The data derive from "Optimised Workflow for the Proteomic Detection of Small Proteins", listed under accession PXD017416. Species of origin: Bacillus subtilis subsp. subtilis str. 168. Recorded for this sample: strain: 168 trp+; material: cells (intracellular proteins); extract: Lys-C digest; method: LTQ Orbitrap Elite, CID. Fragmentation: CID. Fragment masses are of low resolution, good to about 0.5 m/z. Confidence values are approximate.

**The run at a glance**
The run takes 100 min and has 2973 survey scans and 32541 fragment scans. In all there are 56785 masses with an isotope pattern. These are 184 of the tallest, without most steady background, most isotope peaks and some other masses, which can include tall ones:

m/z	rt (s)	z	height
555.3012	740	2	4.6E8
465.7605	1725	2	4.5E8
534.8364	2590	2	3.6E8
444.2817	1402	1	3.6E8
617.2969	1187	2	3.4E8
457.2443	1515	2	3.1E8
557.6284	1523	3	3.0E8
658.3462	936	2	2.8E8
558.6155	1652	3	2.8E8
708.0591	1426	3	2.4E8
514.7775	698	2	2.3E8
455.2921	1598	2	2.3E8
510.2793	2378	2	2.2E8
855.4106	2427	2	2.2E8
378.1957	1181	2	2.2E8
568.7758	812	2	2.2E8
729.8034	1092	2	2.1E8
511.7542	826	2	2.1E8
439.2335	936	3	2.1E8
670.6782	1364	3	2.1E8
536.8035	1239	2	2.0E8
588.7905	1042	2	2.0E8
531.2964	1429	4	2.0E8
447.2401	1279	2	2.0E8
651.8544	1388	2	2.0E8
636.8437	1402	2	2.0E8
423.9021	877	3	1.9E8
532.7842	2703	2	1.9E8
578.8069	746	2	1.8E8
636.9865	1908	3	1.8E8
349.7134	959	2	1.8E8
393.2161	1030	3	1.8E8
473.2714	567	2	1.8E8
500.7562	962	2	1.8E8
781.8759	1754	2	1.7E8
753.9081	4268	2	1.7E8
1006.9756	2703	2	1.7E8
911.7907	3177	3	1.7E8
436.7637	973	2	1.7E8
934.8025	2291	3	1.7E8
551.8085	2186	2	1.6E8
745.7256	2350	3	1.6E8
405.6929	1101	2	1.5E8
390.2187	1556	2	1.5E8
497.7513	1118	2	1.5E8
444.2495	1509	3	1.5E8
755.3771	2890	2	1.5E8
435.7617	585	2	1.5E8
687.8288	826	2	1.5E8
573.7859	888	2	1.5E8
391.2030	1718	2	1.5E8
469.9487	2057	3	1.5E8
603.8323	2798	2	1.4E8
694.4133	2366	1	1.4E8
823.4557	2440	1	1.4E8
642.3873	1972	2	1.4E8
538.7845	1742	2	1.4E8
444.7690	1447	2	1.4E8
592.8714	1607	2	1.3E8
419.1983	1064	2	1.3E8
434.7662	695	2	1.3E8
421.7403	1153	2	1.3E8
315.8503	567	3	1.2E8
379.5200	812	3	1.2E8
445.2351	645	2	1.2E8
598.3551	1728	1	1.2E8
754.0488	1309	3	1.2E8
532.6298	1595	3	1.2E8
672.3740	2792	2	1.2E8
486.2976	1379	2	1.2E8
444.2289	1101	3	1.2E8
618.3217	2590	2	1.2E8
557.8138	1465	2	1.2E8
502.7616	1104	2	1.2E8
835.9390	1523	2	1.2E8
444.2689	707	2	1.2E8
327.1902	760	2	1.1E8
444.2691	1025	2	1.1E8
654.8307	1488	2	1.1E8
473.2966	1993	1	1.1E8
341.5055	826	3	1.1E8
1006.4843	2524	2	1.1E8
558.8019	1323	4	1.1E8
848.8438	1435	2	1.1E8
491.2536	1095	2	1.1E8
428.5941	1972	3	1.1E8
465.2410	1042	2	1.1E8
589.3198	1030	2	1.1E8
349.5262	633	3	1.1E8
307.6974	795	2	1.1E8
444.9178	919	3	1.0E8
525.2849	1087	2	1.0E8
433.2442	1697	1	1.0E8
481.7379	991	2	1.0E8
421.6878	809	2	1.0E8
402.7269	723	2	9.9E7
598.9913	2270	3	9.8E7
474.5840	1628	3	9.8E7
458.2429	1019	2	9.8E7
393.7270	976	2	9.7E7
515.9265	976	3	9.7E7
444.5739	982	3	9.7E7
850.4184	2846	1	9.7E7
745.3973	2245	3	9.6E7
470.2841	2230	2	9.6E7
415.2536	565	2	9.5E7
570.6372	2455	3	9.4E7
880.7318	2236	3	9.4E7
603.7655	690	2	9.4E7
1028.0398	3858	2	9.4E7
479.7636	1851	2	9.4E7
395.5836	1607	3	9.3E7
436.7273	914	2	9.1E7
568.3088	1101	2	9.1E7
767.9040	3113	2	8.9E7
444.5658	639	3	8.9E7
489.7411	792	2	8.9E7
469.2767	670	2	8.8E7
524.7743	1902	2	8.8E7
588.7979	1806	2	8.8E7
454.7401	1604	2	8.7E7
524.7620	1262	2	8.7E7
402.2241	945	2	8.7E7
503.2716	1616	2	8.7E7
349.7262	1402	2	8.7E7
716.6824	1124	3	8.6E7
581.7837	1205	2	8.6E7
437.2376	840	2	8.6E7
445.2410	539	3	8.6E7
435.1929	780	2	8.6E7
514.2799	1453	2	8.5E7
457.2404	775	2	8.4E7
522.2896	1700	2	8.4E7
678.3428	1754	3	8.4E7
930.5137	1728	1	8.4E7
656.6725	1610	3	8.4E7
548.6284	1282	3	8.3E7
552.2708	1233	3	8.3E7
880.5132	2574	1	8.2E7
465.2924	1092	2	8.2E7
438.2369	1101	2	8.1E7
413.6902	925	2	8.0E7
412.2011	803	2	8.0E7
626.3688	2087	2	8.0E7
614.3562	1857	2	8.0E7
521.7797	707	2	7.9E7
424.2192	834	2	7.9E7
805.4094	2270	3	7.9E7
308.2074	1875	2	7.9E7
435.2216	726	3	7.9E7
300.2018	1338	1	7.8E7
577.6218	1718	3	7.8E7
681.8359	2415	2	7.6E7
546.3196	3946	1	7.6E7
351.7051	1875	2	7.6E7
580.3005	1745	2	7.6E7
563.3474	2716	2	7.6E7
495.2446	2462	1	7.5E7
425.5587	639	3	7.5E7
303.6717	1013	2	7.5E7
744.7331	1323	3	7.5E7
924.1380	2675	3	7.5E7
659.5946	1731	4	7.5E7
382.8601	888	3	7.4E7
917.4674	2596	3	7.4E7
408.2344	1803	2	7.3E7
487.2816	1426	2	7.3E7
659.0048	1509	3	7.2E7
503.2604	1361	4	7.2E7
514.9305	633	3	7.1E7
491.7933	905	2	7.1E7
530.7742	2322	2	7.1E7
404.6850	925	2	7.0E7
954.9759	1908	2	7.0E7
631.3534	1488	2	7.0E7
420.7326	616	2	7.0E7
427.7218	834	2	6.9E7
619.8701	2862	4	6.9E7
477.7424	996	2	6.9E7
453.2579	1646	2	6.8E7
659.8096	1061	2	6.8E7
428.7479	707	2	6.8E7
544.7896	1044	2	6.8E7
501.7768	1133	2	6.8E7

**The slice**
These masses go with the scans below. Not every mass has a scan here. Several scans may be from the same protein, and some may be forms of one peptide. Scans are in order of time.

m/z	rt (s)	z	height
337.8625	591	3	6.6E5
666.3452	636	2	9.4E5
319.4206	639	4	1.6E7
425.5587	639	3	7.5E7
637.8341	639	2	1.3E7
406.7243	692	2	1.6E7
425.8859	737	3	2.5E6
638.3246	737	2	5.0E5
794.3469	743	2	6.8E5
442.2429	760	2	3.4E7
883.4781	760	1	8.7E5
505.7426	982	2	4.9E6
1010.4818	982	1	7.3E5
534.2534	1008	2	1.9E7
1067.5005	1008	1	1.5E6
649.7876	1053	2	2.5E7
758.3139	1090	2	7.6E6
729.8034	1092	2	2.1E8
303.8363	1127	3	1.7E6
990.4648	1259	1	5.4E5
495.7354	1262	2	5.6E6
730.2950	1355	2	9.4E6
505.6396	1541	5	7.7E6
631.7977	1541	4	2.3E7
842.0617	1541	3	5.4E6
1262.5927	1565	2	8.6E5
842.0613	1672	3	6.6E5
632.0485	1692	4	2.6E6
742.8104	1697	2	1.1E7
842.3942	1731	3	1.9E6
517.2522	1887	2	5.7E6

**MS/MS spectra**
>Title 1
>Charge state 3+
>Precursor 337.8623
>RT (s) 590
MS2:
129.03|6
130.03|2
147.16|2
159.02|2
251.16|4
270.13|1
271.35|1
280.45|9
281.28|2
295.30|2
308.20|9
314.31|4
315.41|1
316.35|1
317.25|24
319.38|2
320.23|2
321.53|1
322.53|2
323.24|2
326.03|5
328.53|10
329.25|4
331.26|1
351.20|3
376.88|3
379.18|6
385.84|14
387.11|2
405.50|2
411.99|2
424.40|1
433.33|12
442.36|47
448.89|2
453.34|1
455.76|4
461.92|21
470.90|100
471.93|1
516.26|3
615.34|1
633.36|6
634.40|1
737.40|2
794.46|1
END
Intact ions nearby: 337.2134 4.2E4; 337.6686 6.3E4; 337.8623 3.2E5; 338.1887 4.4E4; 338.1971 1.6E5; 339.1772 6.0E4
Explained peaks:
- y5, 633.36
- y5^2, 317.25
- y6^2 +H, 385.84
- y7^2 +I, 442.36
- y8^2 +G, 470.90
- y8^3, 314.31
- b2 +AG, 129.03
- b4 +IH, 379.18
- b8^2, 433.33
- y8-18^2, 461.92
- y5 13C, 634.40
Peptide candidates:
#1 AGIHPNFKK - confident, 99%
Source protein: Large ribosomal subunit protein bL31 (rpmE, Q03223)

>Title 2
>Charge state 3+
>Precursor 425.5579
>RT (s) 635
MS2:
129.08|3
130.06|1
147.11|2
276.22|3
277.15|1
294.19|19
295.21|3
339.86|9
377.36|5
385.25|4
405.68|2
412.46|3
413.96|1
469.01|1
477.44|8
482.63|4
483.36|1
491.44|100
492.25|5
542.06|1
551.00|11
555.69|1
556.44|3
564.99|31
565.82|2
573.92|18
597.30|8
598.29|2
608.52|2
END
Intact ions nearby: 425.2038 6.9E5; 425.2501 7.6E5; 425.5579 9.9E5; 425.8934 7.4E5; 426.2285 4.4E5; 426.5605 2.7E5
Explained peaks:
- y2 +FK, 294.19
- y5^2 +RVE, 339.86
- b3 +RNN, 385.25
- b5 +PD, 597.30
- b6^2 +R, 377.36
- b8^2 +VE, 491.44
- b9^2 +F, 564.99
- y2-18, 276.22
- y9-18^2, 551.00
- b5 13C, 598.29
Peptide candidates:
#1 RNNPDRVEFK - confident, 99%
Source protein: Large ribosomal subunit protein bL33A (rpmGA, P56849)

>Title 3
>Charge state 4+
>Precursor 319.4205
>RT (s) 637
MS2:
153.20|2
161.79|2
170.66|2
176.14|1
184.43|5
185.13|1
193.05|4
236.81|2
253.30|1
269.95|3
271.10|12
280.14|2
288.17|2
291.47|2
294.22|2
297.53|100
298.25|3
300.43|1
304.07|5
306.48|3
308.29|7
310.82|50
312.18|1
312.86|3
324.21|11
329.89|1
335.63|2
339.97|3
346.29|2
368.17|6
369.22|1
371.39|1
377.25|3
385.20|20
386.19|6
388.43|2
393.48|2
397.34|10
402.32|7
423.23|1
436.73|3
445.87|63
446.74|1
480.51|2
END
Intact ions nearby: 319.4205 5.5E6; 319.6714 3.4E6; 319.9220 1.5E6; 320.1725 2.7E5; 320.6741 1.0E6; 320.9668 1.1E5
Explained peaks:
- y2 +FK, 294.22
- y6^2, 397.34
- y7^2 +P, 445.87
- y7^3, 297.53
- b2 +RN, 271.10
- b3 +N, 385.20
- b3 13C, 386.19
Peptide candidates:
#1 RNNPDRVEFK - confident, 98%
Source protein: Large ribosomal subunit protein bL33A (rpmGA, P56849)

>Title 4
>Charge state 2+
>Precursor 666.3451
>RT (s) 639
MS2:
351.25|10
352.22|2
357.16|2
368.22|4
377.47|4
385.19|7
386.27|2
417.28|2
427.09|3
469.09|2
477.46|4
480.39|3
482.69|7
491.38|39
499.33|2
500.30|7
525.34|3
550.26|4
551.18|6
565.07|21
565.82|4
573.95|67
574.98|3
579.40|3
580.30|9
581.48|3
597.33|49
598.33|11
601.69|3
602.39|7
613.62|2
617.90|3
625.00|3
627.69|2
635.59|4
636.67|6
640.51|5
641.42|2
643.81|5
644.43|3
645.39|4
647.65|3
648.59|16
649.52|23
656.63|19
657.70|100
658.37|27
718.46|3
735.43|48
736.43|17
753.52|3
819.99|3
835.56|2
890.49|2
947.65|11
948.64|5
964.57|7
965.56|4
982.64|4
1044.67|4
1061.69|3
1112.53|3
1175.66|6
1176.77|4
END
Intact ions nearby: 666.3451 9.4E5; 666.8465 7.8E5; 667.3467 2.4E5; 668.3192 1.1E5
Explained peaks: none made
Peptide candidates: unassigned

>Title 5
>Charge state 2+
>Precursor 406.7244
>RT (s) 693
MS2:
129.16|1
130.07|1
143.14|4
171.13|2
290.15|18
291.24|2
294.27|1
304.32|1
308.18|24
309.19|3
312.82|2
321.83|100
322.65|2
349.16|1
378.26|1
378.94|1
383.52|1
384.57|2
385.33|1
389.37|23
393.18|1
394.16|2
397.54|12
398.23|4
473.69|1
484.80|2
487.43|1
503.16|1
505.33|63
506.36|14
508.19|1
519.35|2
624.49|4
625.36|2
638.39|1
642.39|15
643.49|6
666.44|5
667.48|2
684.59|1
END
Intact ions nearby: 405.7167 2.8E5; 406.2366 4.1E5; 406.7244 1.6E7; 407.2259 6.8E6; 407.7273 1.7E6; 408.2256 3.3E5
Explained peaks:
- y4, 505.33
- y5 +H, 642.39
- y5^2, 321.83
- b2 +GI, 171.13
- b3 +H, 308.18
- b6 +PNF, 666.44
- b3-18, 290.15
- a2, 143.14
- p-18^2, 397.54
- y4 13C, 506.36
- y5 13C, 643.49
- b6 13C, 667.48
Peptide candidates:
#1 GIHPNFK - confident, 99%
Source protein: Large ribosomal subunit protein bL31 (rpmE, Q03223)

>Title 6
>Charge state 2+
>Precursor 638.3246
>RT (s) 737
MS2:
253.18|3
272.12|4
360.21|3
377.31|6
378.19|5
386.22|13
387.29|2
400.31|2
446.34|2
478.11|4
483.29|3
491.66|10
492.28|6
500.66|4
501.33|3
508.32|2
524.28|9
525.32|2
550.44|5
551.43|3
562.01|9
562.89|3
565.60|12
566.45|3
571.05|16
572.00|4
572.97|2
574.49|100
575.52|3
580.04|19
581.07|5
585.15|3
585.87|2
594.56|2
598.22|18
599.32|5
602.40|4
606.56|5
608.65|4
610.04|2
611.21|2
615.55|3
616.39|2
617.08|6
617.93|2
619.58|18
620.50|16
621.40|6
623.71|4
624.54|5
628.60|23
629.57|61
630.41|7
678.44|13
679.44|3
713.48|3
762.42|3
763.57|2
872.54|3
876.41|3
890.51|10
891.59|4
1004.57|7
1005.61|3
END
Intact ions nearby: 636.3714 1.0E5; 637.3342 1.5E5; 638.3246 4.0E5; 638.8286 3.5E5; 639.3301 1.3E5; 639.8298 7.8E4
Explained peaks:
- y5, 678.44
- y7 +PD, 890.51
- y8 +N, 1004.57
- b2 +RN[Deamidated], 272.12
- b3 +N, 386.22
- b4 +P, 483.29
- b5 +D, 598.22
- b9^2, 565.60
- y7-18, 872.54
- p-18^2, 629.57
- b3 13C, 387.29
- b5 13C, 599.32
- y5 13C, 679.44
- y7 13C, 891.59
- y8 13C, 1005.61
Peptide candidates:
#1 RN[Deamidated]NPDRVEFK - probable, 95%
#2 RNN[Deamidated]PDRVEFK - unlikely, 5%
Source protein: Large ribosomal subunit protein bL33A (rpmGA, P56849)

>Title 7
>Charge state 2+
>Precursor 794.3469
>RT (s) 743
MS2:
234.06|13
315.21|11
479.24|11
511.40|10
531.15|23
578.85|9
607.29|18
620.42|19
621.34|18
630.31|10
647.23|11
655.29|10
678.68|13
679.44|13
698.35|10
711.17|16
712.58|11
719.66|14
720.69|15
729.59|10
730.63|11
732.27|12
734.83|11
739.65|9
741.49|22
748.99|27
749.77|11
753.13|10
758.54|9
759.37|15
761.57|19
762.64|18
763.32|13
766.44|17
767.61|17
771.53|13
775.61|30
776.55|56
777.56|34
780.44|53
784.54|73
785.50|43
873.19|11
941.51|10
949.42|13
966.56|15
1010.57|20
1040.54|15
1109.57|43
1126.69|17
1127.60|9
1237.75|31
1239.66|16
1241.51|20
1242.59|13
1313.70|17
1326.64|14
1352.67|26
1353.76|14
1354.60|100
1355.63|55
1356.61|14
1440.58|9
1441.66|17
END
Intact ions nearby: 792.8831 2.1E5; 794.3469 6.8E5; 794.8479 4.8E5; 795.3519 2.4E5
Explained peaks:
- y2 +SK, 234.06
- y6, 780.44
- y8 +GE, 966.56
- y9 +C[Carbamidomethyl], 1126.69
- b10, 1241.51
- b11 +I, 1354.60
- b12 +S, 1441.66
- y5-17, 607.29
- y8-17, 949.42
- y9-17, 1109.57
- b3-18, 315.21
- y9 13C, 1127.60
- b10 13C, 1242.59
- b11 13C, 1355.63
Peptide candidates:
#1 AC[Carbamidomethyl]TEC[Carbamidomethyl]GERNYISK - confident, 99%
Source protein: Large ribosomal subunit protein bL33A (rpmGA, P56849)

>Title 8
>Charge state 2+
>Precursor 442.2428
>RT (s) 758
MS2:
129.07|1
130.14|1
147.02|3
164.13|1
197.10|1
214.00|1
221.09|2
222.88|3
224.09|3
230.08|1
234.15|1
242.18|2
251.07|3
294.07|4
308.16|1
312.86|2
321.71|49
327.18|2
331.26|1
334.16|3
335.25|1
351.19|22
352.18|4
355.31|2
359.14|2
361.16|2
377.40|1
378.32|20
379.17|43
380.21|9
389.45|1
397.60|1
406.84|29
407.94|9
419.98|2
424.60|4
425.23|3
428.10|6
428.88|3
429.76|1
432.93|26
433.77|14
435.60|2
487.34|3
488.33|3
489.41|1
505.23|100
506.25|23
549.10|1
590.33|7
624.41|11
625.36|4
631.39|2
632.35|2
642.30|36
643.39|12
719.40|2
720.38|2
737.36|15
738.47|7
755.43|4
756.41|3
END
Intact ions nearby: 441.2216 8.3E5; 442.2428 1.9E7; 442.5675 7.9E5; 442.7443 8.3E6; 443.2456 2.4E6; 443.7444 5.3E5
Against scan 5, the neutral mass is about 71.04 Da heavier. Shared peaks include scan 5's y4, y5 and y5^2. Moved by the same mass: scan 5's b3 to 379.17 (b4 here), b6 to 737.36 (b7 here).
Explained peaks:
- y1 +K, 147.02
- y2 +F, 294.07
- y4 +PN, 505.23
- y5 +H, 642.30
- y5^2, 321.71
- y6 +I, 755.43
- y6^2, 378.32
- y7^2 +G, 406.84
- b4, 379.17
- b6 +PN, 590.33
- b7 +F, 737.36
- b3-18, 224.09
- a4, 351.19
- b4 13C, 380.21
- y4 13C, 506.25
- y5 13C, 643.39
- b7 13C, 738.47
Peptide candidates:
#1 AGIHPNFK - confident, 99%
Source protein: Large ribosomal subunit protein bL31 (rpmE, Q03223)

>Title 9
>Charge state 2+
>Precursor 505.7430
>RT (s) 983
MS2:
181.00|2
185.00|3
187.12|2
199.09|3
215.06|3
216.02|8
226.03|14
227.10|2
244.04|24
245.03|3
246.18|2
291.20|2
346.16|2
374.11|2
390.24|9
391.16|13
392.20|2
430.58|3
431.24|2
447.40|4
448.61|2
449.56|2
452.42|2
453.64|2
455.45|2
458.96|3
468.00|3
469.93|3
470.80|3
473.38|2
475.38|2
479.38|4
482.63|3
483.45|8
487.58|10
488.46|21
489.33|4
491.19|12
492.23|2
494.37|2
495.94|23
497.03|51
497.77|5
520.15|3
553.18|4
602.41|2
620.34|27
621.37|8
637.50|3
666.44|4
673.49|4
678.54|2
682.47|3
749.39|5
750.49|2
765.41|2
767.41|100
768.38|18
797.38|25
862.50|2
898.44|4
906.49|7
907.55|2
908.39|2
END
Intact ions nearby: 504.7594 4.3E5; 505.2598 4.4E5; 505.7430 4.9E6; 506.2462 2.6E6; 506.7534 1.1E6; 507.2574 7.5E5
Explained peaks:
- y4, 390.24
- y5 +T, 491.19
- y6 +E, 620.34
- y7 +F, 767.41
- b2 +NE, 244.04
- b3 +F, 391.16
- b4 +E, 520.15
- y7-18, 749.39
- b2-18, 226.03
- b3-17, 374.11
- a2, 216.02
- p-18^2, 497.03
- b3 13C, 392.20
- y7-18 13C, 750.49
- y7 13C, 768.38
Peptide candidates:
#1 NEFETGSVK - confident, 99%
Source protein: Large ribosomal subunit protein bL31 (rpmE, Q03223)

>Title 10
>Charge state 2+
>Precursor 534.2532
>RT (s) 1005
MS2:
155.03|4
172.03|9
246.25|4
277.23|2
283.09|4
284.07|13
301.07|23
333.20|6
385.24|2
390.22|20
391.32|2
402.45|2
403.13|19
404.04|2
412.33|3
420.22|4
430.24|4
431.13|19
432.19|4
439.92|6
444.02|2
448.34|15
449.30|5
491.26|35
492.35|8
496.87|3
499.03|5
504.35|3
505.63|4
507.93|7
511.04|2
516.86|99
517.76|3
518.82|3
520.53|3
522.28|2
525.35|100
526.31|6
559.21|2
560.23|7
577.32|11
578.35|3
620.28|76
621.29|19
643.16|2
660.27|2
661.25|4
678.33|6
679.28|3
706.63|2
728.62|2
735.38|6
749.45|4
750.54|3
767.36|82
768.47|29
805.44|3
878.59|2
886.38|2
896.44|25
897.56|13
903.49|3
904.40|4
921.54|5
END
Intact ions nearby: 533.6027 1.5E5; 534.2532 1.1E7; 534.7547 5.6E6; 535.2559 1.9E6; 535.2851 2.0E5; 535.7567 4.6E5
Compared with scan 9, the neutral mass is about 57.02 Da heavier. Recurring here: that scan's y4, y5, y6 and y7. Moved by the same mass: that scan's b2 to 301.07 (b3 here), b3 to 448.34 (b4 here), b4 to 577.32 (b5 here).
Explained peaks:
- y3 +SVK, 333.20
- y4 +G, 390.22
- y5 +T, 491.26
- y6 +E, 620.28
- y7 +F, 767.36
- y8 +E, 896.44
- b2 +GN, 172.03
- b3 +E, 301.07
- b4 +F, 448.34
- b5 +E, 577.32
- b6 +T, 678.33
- b7 +G, 735.38
- y7-18, 749.45
- b2-17, 155.03
- b3-18, 283.09
- b3-17, 284.07
- b4-18, 430.24
- b4-17, 431.13
- b5-18, 559.21
- b5-17, 560.23
- b6-18, 660.27
- b6-17, 661.25
- b9-17, 904.40
- a4, 420.22
- p-18^2, 525.35
- y4 13C, 391.32
- b4-17 13C, 432.19
- b4 13C, 449.30
- y5 13C, 492.35
- b5 13C, 578.35
- y6 13C, 621.29
- b6 13C, 679.28
- y7 13C, 768.47
- y8 13C, 897.56
Peptide candidates:
#1 GNEFETGSVK - confident, 99%
Source protein: Large ribosomal subunit protein bL31 (rpmE, Q03223)

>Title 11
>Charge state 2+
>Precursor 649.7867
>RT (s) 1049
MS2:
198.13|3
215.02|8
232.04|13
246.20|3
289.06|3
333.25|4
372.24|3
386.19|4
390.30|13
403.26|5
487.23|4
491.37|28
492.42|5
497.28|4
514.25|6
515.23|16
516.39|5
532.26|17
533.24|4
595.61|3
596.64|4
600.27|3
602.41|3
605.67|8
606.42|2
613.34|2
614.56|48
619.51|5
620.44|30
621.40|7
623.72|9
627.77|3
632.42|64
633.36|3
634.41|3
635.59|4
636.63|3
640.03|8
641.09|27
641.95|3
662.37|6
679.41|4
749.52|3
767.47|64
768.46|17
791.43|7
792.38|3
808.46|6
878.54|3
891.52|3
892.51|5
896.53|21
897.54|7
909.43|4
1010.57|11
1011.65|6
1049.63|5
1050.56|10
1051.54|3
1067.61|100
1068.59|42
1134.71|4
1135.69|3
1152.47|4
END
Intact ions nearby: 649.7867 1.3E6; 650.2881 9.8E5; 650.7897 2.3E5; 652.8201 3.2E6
Against scan 10, this peptide measures about 231.07 Da heavier. Shared peaks include scan 10's y3, y4, y5, y6, y7 and y8. Moved by the same mass: that scan's b2 to 403.26 (b4 here), b3 to 532.26 (b5 here), b4 to 679.41 (b6 here), b5 to 808.46 (b7 here), b6 to 909.43 (b8 here).
Explained peaks:
- y2 +VK, 246.20
- y3 +S, 333.25
- y4 +G, 390.30
- y5 +T, 491.37
- y6 +E, 620.44
- y7 +F, 767.47
- y8 +E, 896.53
- y9 +N, 1010.57
- y10 +G, 1067.61
- y11^2 +C[Carbamidomethyl], 614.56
- b2 +AC[Carbamidomethyl], 232.04
- b3 +G, 289.06
- b4 +N, 403.26
- b5 +E, 532.26
- b6 +F, 679.41
- b7 +E, 808.46
- b8 +T, 909.43
- b11 +GSV, 1152.47
- y4-18, 372.24
- y6-18, 602.41
- y7-18, 749.52
- y8-18, 878.54
- y10-18, 1049.63
- y10-17, 1050.56
- b4-17, 386.19
- b5-18, 514.25
- b5-17, 515.23
- b6-17, 662.37
- b7-17, 791.43
- p-18^2, 641.09
- y5 13C, 492.42
- b5-17 13C, 516.39
- b5 13C, 533.24
- y6 13C, 621.40
- y7 13C, 768.46
- b7-17 13C, 792.38
- y8 13C, 897.54
- y9 13C, 1011.65
- y10-17 13C, 1051.54
- y10 13C, 1068.59
Peptide candidates:
#1 AC[Carbamidomethyl]GNEFETGSVK - confident, 99%
Source protein: Large ribosomal subunit protein bL31 (rpmE, Q03223)

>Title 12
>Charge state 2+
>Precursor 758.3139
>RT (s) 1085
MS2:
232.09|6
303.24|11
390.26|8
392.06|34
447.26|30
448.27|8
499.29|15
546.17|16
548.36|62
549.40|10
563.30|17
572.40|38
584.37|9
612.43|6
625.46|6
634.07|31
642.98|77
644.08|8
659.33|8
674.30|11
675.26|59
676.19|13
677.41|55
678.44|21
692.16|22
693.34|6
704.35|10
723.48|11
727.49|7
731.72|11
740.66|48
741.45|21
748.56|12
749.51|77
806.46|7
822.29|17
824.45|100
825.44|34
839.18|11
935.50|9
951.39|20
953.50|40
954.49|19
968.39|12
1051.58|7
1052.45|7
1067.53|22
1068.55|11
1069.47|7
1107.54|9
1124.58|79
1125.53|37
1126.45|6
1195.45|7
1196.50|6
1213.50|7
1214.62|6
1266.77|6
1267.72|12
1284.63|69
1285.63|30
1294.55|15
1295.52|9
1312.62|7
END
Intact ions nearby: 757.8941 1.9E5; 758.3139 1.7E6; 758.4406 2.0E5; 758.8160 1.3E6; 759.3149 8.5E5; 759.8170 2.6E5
Explained peaks: none made
Peptide candidates: unassigned

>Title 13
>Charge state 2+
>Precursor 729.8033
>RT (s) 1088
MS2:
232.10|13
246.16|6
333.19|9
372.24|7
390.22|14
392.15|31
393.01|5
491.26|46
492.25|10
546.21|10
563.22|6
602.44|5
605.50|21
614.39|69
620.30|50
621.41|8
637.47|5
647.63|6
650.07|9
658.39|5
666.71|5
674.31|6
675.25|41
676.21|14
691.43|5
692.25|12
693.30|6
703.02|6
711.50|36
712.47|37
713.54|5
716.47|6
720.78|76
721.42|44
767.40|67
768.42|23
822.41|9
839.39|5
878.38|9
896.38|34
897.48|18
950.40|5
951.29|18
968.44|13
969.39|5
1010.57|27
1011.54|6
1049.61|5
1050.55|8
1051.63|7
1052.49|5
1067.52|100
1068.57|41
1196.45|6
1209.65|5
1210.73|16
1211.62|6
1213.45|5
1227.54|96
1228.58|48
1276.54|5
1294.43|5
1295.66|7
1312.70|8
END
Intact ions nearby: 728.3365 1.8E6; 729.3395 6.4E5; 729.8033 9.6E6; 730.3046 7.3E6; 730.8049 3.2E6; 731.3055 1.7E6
Compared with scan 11, this peptide measures about 160.03 Da heavier. Shared peaks include that scan's y4, y5, y6, y7, y8, y9, y10 and y11^2. Moved by the same mass: that scan's b2 to 392.15 (b3 here), b4 to 563.22 (b5 here), b5 to 692.25 (b6 here), b6 to 839.39 (b7 here), b7 to 968.44 (b8 here).
Explained peaks:
- y2 +VK, 246.16
- y3 +S, 333.19
- y4 +G, 390.22
- y5 +T, 491.26
- y6 +E, 620.30
- y7 +F, 767.40
- y8 +E, 896.38
- y9 +N, 1010.57
- y10 +G, 1067.52
- y11 +C[Carbamidomethyl], 1227.54
- y11^2, 614.39
- y12^2 +A, 650.07
- b2 +C[Carbamidomethyl]A, 232.10
- b3 +C[Carbamidomethyl], 392.15
- b5 +GN, 563.22
- b6 +E, 692.25
- b7 +F, 839.39
- b8 +E, 968.44
- b11 +TGS, 1213.45
- y4-18, 372.24
- y6-18, 602.44
- y8-18, 878.38
- y10-18, 1049.61
- y10-17, 1050.55
- y11-18, 1209.65
- y11-18^2, 605.50
- b5-17, 546.21
- b6-18, 674.31
- b7-17, 822.41
- b8-18, 950.40
- b8-17, 951.29
- b11-17, 1196.45
- b12-18, 1294.43
- p-18^2, 720.78
- b3 13C, 393.01
- y5 13C, 492.25
- y6 13C, 621.41
- b6 13C, 693.30
- y7 13C, 768.42
- y8 13C, 897.48
- b8 13C, 969.39
- y9 13C, 1011.54
- y10 13C, 1068.57
- y11 13C, 1228.58
Peptide candidates:
#1 C[Carbamidomethyl]AC[Carbamidomethyl]GNEFETGSVK - confident, 99%
Source protein: Large ribosomal subunit protein bL31 (rpmE, Q03223)

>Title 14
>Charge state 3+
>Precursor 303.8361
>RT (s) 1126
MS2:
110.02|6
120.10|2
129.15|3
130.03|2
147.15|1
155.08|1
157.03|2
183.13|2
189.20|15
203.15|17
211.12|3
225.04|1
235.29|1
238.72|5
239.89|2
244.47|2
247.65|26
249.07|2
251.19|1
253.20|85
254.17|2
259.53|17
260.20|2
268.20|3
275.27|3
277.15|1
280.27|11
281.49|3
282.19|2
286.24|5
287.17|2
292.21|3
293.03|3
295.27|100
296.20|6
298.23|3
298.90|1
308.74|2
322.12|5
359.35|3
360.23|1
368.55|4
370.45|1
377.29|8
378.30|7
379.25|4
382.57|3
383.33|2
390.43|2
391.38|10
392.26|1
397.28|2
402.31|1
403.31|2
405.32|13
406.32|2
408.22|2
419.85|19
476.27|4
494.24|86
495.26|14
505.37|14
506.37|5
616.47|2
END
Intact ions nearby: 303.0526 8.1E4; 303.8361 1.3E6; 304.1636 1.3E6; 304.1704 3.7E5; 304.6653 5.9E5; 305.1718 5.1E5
Relative to scan 5, this peptide measures about 97.05 Da heavier. Recurring here: that scan's y4. Moved by the same mass: scan 5's b2 to 268.20 (b3 here), b3 to 405.32 (b4 here).
Explained peaks:
- y4, 505.37
- y4^2, 253.20
- b3 +[Delta:H(2)C(2)]-AGI, 268.20
- b4 +H, 405.32
- b4^2, 203.15
- immonium H, 110.02
- immonium F, 120.10
- b4 13C, 406.32
- y4 13C, 506.37
Peptide candidates:
#1 [Delta:H(2)C(2)]-AGIHPNFK - likely, 75%
Source protein: Large ribosomal subunit protein bL31 (rpmE, Q03223), if the peptide is right

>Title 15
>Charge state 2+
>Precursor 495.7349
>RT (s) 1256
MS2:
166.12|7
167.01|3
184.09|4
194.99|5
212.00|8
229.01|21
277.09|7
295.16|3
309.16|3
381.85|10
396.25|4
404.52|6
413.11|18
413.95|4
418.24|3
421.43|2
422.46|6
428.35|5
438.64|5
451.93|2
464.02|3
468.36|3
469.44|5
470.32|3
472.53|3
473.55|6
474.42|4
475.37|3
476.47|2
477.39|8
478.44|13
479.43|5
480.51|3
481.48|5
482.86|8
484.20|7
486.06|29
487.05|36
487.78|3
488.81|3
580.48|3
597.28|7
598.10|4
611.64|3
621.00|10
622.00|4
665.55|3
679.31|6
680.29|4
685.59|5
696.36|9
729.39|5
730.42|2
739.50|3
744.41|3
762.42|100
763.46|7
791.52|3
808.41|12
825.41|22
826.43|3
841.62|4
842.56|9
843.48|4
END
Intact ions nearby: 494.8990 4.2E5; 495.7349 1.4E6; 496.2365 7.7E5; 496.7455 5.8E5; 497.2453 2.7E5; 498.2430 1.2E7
Explained peaks:
- y1 +F, 166.12
- y2 +E, 295.16
- y6, 762.42
- y6^2, 381.85
- b2 +NN, 229.01
- b5 +PDR, 597.28
- b6 +V, 696.36
- b7 +E, 825.41
- y2-18, 277.09
- y6-18, 744.41
- b2-17, 212.00
- b3-17, 309.16
- b6-17, 679.31
- b7-17, 808.41
- a4 or b7^2, 413.11
- p-18^2, 487.05
- y6 13C, 763.46
- b7 13C, 826.43
Peptide candidates:
#1 NNPDRVEF - confident, 99%
Source protein: Large ribosomal subunit protein bL33A (rpmGA, P56849)

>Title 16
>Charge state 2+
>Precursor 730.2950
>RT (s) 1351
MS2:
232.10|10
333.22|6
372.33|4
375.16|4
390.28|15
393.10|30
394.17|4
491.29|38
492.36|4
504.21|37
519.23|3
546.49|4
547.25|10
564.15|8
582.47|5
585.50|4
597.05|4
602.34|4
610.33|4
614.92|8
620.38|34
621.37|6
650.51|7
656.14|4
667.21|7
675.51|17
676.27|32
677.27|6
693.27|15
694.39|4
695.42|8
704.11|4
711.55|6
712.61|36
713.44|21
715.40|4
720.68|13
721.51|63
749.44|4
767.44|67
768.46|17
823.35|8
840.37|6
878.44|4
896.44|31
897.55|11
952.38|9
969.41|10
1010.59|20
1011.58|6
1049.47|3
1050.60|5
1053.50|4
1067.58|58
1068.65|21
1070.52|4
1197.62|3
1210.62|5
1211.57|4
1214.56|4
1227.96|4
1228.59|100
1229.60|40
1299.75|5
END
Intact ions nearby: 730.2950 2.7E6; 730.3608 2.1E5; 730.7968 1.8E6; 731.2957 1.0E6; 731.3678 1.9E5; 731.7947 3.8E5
Against scan 13, this peptide measures about 0.98 Da heavier. Recurring here: scan 13's b2, y3, y4, y5, y6, y7, y8 and y12^2.
Explained peaks:
- y3 +SVK, 333.22
- y4 +G, 390.28
- y5 +T, 491.29
- y6 +E, 620.38
- y7 +F, 767.44
- y8 +E, 896.44
- y11 +C[Carbamidomethyl]GN[Deamidated], 1228.59
- y11^2, 614.92
- y12 +A, 1299.75
- y12^2, 650.51
- b2 +C[Carbamidomethyl]A, 232.10
- b5 +C[Carbamidomethyl]GN[Deamidated], 564.15
- b6 +E, 693.27
- b7 +F, 840.37
- b8 +E, 969.41
- b9 +T, 1070.52
- b11 +GS, 1214.56
- y4-18, 372.33
- y6-18, 602.34
- y7-18, 749.44
- y8-18, 878.44
- y10-18, 1050.60
- y11-18, 1210.62
- b5-17, 547.25
- b7-17, 823.35
- b8-17, 952.38
- b9-17, 1053.50
- p-18^2, 721.51
- y5 13C, 492.36
- y6 13C, 621.37
- b6 13C, 694.39
- y7 13C, 768.46
- y8 13C, 897.55
- y11 13C, 1229.60
Peptide candidates:
#1 C[Carbamidomethyl]AC[Carbamidomethyl]GN[Deamidated]EFETGSVK - probable, 95%
Source protein: Large ribosomal subunit protein bL31 (rpmE, Q03223)

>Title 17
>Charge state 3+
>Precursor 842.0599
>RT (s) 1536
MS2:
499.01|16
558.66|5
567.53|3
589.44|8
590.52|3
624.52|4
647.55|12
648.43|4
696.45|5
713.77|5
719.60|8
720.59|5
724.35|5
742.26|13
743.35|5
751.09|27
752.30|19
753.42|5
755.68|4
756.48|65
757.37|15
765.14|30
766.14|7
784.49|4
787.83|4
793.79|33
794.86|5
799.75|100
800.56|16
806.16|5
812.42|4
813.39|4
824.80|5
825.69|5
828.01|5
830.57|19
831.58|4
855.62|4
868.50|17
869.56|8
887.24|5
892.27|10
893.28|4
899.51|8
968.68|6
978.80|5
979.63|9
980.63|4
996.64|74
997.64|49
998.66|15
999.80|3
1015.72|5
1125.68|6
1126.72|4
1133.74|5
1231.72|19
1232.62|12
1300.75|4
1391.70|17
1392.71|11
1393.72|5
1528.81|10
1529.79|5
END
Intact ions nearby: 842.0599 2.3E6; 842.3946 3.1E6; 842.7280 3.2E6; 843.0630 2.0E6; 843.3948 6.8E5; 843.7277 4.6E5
Explained peaks:
- y5, 589.44
- y7 +FY, 899.51
- y8 +P, 996.64
- y8^2, 499.01
- y9^2 +H, 567.53
- y10^2 +C[Carbamidomethyl], 647.55
- y12^2 +SE, 755.68
- y14^2 +IC[Carbamidomethyl], 892.27
- b6, 742.26
- b7 +I, 855.62
- b8 +C[Carbamidomethyl], 1015.72
- b10 +SE, 1231.72
- b11 +C[Carbamidomethyl], 1391.70
- b11^2, 696.45
- b12 +H, 1528.81
- b12^2, 765.14
- b13^2 +P, 813.39
- b14^2 +F, 887.24
- b15^2 +Y, 968.68
- b18^2 +TGR, 1125.68
- b18^3, 751.09
- b19^3 +Q, 793.79
- y8-17, 979.63
- y5 13C, 590.52
- b6 13C, 743.35
- y8-17 13C, 980.63
- y8 13C, 997.64
- b10 13C, 1232.62
- b11 13C, 1392.71
- b12 13C, 1529.79
Peptide candidates:
#1 EEVRVEIC[Carbamidomethyl]SEC[Carbamidomethyl]HPFYTGRQK - confident, 99%
Source protein: Large ribosomal subunit protein bL31 (rpmE, Q03223)

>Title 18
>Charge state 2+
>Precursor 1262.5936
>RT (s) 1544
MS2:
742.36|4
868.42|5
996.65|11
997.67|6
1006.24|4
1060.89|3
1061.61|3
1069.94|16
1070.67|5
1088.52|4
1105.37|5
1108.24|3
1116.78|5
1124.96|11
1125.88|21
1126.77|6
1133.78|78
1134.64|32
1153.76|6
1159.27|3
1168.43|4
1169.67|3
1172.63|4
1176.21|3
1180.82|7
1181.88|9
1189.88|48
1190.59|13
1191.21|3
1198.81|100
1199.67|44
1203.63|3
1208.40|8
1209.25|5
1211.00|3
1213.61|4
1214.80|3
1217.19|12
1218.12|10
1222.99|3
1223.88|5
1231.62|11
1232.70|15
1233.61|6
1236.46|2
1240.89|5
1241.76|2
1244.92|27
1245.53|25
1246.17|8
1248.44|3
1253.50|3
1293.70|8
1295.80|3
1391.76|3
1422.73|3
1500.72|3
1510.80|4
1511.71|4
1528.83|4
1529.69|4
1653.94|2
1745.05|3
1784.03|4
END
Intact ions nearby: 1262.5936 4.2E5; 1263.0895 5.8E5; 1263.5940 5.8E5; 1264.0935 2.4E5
Same neutral mass as scan 17, at another charge and at about the same time. The peaks in common include that scan's b6, b10, b11, b12, b18^2 and y8.
Explained peaks:
- y8, 996.65
- y10 +C[Carbamidomethyl]H, 1293.70
- y11 +E, 1422.73
- y16^2, 1006.24
- b6, 742.36
- b10, 1231.62
- b11 +C[Carbamidomethyl], 1391.76
- b12 +H, 1528.83
- b18^2, 1125.88
- b19^2 +Q, 1189.88
- b10-18, 1213.61
- b12-18, 1510.80
- a10, 1203.63
- a12, 1500.72
- y9 or y18^2, 1133.78
- b10-18 13C, 1214.80
- b12 13C, 1529.69
Peptide candidates:
#1 EEVRVEIC[Carbamidomethyl]SEC[Carbamidomethyl]HPFYTGRQK - probable, 90%
Source protein: Large ribosomal subunit protein bL31 (rpmE, Q03223)

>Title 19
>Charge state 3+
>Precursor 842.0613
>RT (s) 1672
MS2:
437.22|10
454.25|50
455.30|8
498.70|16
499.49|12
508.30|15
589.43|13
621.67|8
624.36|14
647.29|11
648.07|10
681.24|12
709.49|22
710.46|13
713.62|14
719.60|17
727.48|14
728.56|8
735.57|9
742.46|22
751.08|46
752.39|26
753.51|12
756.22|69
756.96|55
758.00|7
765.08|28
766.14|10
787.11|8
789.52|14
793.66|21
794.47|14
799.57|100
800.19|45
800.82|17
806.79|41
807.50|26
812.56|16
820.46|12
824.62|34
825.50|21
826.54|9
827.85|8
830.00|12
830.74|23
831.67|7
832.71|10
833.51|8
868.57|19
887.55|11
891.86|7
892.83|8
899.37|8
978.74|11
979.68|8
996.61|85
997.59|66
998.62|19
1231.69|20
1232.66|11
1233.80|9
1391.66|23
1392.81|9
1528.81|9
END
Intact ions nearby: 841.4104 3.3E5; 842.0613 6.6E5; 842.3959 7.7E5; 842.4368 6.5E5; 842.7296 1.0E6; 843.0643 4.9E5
Same precursor as scan 17, but 2 min later. Recurring here: scan 17's b11, b12, b12^2, b18^3, y5, y8, y10^2 and y14^2.
Explained peaks:
- y5, 589.43
- y6 +Y, 752.39
- y8 +PF, 996.61
- y10^2 +C[Carbamidomethyl]H, 647.29
- y14^2, 891.86
- b6, 742.46
- b8^2 +IC[Carbamidomethyl], 508.30
- b10 +SE, 1231.69
- b11 +C[Carbamidomethyl], 1391.66
- b12 +H, 1528.81
- b12^2, 765.08
- b18^3, 751.08
- y18^3 or b12-18^2, 756.22
- y6 13C, 753.51
- y8 13C, 997.59
- b10 13C, 1232.66
- b11 13C, 1392.81
Peptide candidates:
#1 EEVRVEIC[Carbamidomethyl]SEC[Carbamidomethyl]HPFYTGRQK - probable, 90%
Source protein: Large ribosomal subunit protein bL31 (rpmE, Q03223)

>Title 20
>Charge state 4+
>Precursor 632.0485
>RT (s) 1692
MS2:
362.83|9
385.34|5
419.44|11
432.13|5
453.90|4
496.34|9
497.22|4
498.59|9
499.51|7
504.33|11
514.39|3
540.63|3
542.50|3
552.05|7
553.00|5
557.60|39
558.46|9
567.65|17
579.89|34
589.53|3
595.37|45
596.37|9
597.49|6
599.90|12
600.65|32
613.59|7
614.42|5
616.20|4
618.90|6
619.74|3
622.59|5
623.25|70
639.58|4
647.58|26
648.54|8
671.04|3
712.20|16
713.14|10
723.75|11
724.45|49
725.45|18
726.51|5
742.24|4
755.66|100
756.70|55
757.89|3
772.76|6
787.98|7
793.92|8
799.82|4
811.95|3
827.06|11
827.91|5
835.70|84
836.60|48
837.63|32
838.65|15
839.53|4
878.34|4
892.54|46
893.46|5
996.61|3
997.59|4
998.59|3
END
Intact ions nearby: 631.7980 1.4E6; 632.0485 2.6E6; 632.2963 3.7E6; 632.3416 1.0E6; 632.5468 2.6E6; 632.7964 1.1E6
Explained peaks:
- y8, 996.61
- y10^2 +C[Carbamidomethyl]H, 647.58
- y11^2 +E, 712.20
- y12^2 +S, 755.66
- y13^2 +C[Carbamidomethyl], 835.70
- y13^3, 557.60
- b4, 514.39
- b6 +VE, 742.24
- b4-18, 496.34
- b6-18, 724.45
- y12^3 or b12-18^3, 504.33
- b5-18 or y14^3, 595.37
- b6-18 13C, 725.45
Peptide candidates:
#1 EEVRVEIC[Carbamidomethyl]SEC[Carbamidomethyl]HPFYTGRQK selected as M+1 - likely, 80%
#2 EEVRVEIC[Carbamidomethyl]SEC[Carbamidomethyl]HPFYTGRQ[Deamidated]K - unlikely, 5%
Source protein: Large ribosomal subunit protein bL31 (rpmE, Q03223)

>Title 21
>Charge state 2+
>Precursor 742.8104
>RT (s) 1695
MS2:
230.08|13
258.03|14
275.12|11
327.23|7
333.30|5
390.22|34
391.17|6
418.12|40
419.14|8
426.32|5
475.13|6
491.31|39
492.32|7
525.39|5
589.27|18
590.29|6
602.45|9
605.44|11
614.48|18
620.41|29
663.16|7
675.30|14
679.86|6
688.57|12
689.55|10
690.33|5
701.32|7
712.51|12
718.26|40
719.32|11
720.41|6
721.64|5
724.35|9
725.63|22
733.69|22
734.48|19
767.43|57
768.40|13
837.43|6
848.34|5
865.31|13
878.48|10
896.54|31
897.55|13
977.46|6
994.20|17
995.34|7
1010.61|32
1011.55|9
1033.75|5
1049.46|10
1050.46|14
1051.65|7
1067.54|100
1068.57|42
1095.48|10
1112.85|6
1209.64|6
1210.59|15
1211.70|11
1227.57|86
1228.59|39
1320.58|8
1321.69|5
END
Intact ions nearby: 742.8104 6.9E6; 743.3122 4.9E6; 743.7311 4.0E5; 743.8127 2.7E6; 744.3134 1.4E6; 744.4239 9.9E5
Compared with scan 13, the neutral mass is about 26.01 Da heavier. The peaks in common include scan 13's y5, y6, y7, y8, y9, y10, y11 and y11^2. Shifted by that mass: scan 13's b2 to 258.03, b3 to 418.12, b5 to 589.27, b6 to 718.26, b7 to 865.31.
Explained peaks:
- y3 +SVK, 333.30
- y4 +G, 390.22
- y5 +T, 491.31
- y6 +E, 620.41
- y7 +F, 767.43
- y8 +E, 896.54
- y9 +N, 1010.61
- y10 +G, 1067.54
- y11 +C[Carbamidomethyl], 1227.57
- y11^2, 614.48
- b2 +[Delta:H(2)C(2)]-C[Carbamidomethyl]A, 258.03
- b3 +C[Carbamidomethyl], 418.12
- b4 +G, 475.13
- b5 +N, 589.27
- b6 +E, 718.26
- b7 +F, 865.31
- b9 +ET, 1095.48
- y8-18, 878.48
- y10-18, 1049.46
- y10-17, 1050.46
- y10-18^2, 525.39
- y11-18, 1209.64
- y11-17, 1210.59
- y11-18^2, 605.44
- b6-17, 701.32
- b7-17, 848.34
- b8-17, 977.46
- b12-18, 1320.58
- a2, 230.08
- a7, 837.43
- p-18^2, 733.69
- y4 13C, 391.17
- b3 13C, 419.14
- y5 13C, 492.32
- b5 13C, 590.29
- b6 13C, 719.32
- y7 13C, 768.40
- y8 13C, 897.55
- y9 13C, 1011.55
- y10-17 13C, 1051.65
- y10 13C, 1068.57
- y11-17 13C, 1211.70
- y11 13C, 1228.59
- b12-18 13C, 1321.69
Peptide candidates:
#1 [Delta:H(2)C(2)]-C[Carbamidomethyl]AC[Carbamidomethyl]GNEFETGSVK - probable, 90%
Source protein: Large ribosomal subunit protein bL31 (rpmE, Q03223)

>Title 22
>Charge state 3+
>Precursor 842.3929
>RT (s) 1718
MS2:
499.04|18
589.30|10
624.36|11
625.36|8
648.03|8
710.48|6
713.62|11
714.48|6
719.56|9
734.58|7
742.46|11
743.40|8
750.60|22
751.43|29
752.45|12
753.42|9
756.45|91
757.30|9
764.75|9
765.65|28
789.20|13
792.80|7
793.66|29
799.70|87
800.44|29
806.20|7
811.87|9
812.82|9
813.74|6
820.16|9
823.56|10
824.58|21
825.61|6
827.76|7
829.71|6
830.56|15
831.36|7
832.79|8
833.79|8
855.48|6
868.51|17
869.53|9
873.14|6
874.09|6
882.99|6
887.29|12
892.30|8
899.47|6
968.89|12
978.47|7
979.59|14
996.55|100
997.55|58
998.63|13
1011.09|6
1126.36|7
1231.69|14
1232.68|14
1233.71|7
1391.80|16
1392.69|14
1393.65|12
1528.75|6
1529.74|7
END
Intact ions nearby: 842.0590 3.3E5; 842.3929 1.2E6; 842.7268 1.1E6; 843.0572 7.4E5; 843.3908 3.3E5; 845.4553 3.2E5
Explained peaks:
- y5, 589.30
- y7 +FY, 899.47
- y8 +P, 996.55
- y8^2, 499.04
- y14^2, 892.30
- b6, 742.46
- b7 +I, 855.48
- b10 +C[Carbamidomethyl]SE, 1231.69
- b11 +C[Carbamidomethyl], 1391.80
- b12 +H, 1528.75
- b12^2, 764.75
- b14^2 +PF, 887.29
- b15^2 +Y, 968.89
- y6-18, 734.58
- y8-18, 978.47
- y8-17, 979.59
- y14-18^2, 882.99
- y8 13C, 997.55
- b11 13C, 1392.69
Peptide candidates:
#1 EEVRVEIC[Carbamidomethyl]SEC[Carbamidomethyl]HPFYTGRQK selected as M+1 - unlikely, 25%
Source protein: Large ribosomal subunit protein bL31 (rpmE, Q03223), if the peptide is right

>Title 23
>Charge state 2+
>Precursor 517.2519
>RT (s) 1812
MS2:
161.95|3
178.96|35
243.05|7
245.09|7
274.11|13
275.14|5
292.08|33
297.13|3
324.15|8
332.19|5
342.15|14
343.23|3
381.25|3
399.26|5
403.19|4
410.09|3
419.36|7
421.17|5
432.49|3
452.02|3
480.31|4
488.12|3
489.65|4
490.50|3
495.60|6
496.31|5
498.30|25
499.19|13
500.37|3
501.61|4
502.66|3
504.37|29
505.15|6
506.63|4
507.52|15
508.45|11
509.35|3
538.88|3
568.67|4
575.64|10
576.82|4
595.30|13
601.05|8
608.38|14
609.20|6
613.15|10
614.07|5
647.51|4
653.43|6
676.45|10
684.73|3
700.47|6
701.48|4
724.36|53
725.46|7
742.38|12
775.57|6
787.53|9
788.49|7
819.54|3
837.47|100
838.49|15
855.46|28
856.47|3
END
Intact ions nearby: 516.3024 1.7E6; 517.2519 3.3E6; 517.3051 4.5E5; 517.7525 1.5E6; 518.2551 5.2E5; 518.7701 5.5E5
Explained peaks:
- y1 +C[Carbamidomethyl], 178.96
- y2 +I, 292.08
- y3 +E, 421.17
- y5 +RV, 676.45
- b6, 742.38
- b7 +I, 855.46
- y2-18, 274.11
- y3-18, 403.19
- b4-18, 496.31
- b5-18, 595.30
- b6-18, 724.36
- b7-18, 837.47
- b7-18 13C, 838.49
- b7 13C, 856.47
Peptide candidates:
#1 EEVRVEIC[Carbamidomethyl] - confident, 99%
Source protein: Large ribosomal subunit protein bL31 (rpmE, Q03223)

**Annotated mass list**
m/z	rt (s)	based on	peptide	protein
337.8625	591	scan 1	AGIHPNFKK	rpmE
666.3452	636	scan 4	unassigned	-
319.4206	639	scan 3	RNNPDRVEFK	rpmGA
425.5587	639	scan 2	RNNPDRVEFK	rpmGA
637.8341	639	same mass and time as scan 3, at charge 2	RNNPDRVEFK	rpmGA
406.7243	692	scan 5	GIHPNFK	rpmE
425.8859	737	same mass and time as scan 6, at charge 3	RN[Deamidated]NPDRVEFK (site uncertain)	rpmGA
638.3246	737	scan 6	RN[Deamidated]NPDRVEFK (site uncertain)	rpmGA
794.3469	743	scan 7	AC[Carbamidomethyl]TEC[Carbamidomethyl]GERNYISK	rpmGA
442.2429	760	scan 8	AGIHPNFK	rpmE
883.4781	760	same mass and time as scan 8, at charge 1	AGIHPNFK	rpmE
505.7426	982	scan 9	NEFETGSVK	rpmE
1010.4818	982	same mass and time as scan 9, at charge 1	NEFETGSVK	rpmE
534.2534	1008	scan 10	GNEFETGSVK	rpmE
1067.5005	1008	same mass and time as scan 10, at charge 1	GNEFETGSVK	rpmE
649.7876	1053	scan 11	AC[Carbamidomethyl]GNEFETGSVK	rpmE
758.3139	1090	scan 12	unassigned	-
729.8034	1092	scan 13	C[Carbamidomethyl]AC[Carbamidomethyl]GNEFETGSVK	rpmE
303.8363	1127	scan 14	[Delta:H(2)C(2)]-AGIHPNFK (uncertain)	rpmE, if the peptide is right
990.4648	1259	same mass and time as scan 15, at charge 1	NNPDRVEF	rpmGA
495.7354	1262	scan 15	NNPDRVEF	rpmGA
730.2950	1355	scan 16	C[Carbamidomethyl]AC[Carbamidomethyl]GN[Deamidated]EFETGSVK	rpmE
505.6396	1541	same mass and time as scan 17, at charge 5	EEVRVEIC[Carbamidomethyl]SEC[Carbamidomethyl]HPFYTGRQK	rpmE
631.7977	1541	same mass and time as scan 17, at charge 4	EEVRVEIC[Carbamidomethyl]SEC[Carbamidomethyl]HPFYTGRQK	rpmE
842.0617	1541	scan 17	EEVRVEIC[Carbamidomethyl]SEC[Carbamidomethyl]HPFYTGRQK	rpmE
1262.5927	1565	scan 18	EEVRVEIC[Carbamidomethyl]SEC[Carbamidomethyl]HPFYTGRQK	rpmE
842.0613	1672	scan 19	EEVRVEIC[Carbamidomethyl]SEC[Carbamidomethyl]HPFYTGRQK	rpmE
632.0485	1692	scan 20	EEVRVEIC[Carbamidomethyl]SEC[Carbamidomethyl]HPFYTGRQK selected as M+1 (uncertain)	rpmE
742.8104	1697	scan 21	[Delta:H(2)C(2)]-C[Carbamidomethyl]AC[Carbamidomethyl]GNEFETGSVK	rpmE
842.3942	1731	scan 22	EEVRVEIC[Carbamidomethyl]SEC[Carbamidomethyl]HPFYTGRQK selected as M+1 (only a guess)	rpmE, if the peptide is right
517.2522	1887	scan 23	EEVRVEIC[Carbamidomethyl]	rpmE

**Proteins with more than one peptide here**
- Scans 1, 5, 8, 9, 10, 11, 13, 16, 17, 18, 19, 20, 21 and 23: 9 peptides of Large ribosomal subunit protein bL31 (rpmE, Q03223). These scans cover residues 3-11 and 16-48 of its 66 residues. Scans 14 and 22 may belong here too.
- Scans 2, 3, 6, 7 and 15: 3 peptides of Large ribosomal subunit protein bL33A (rpmGA, P56849). These scans cover residues 8-20 and 24-33 of its 49 residues.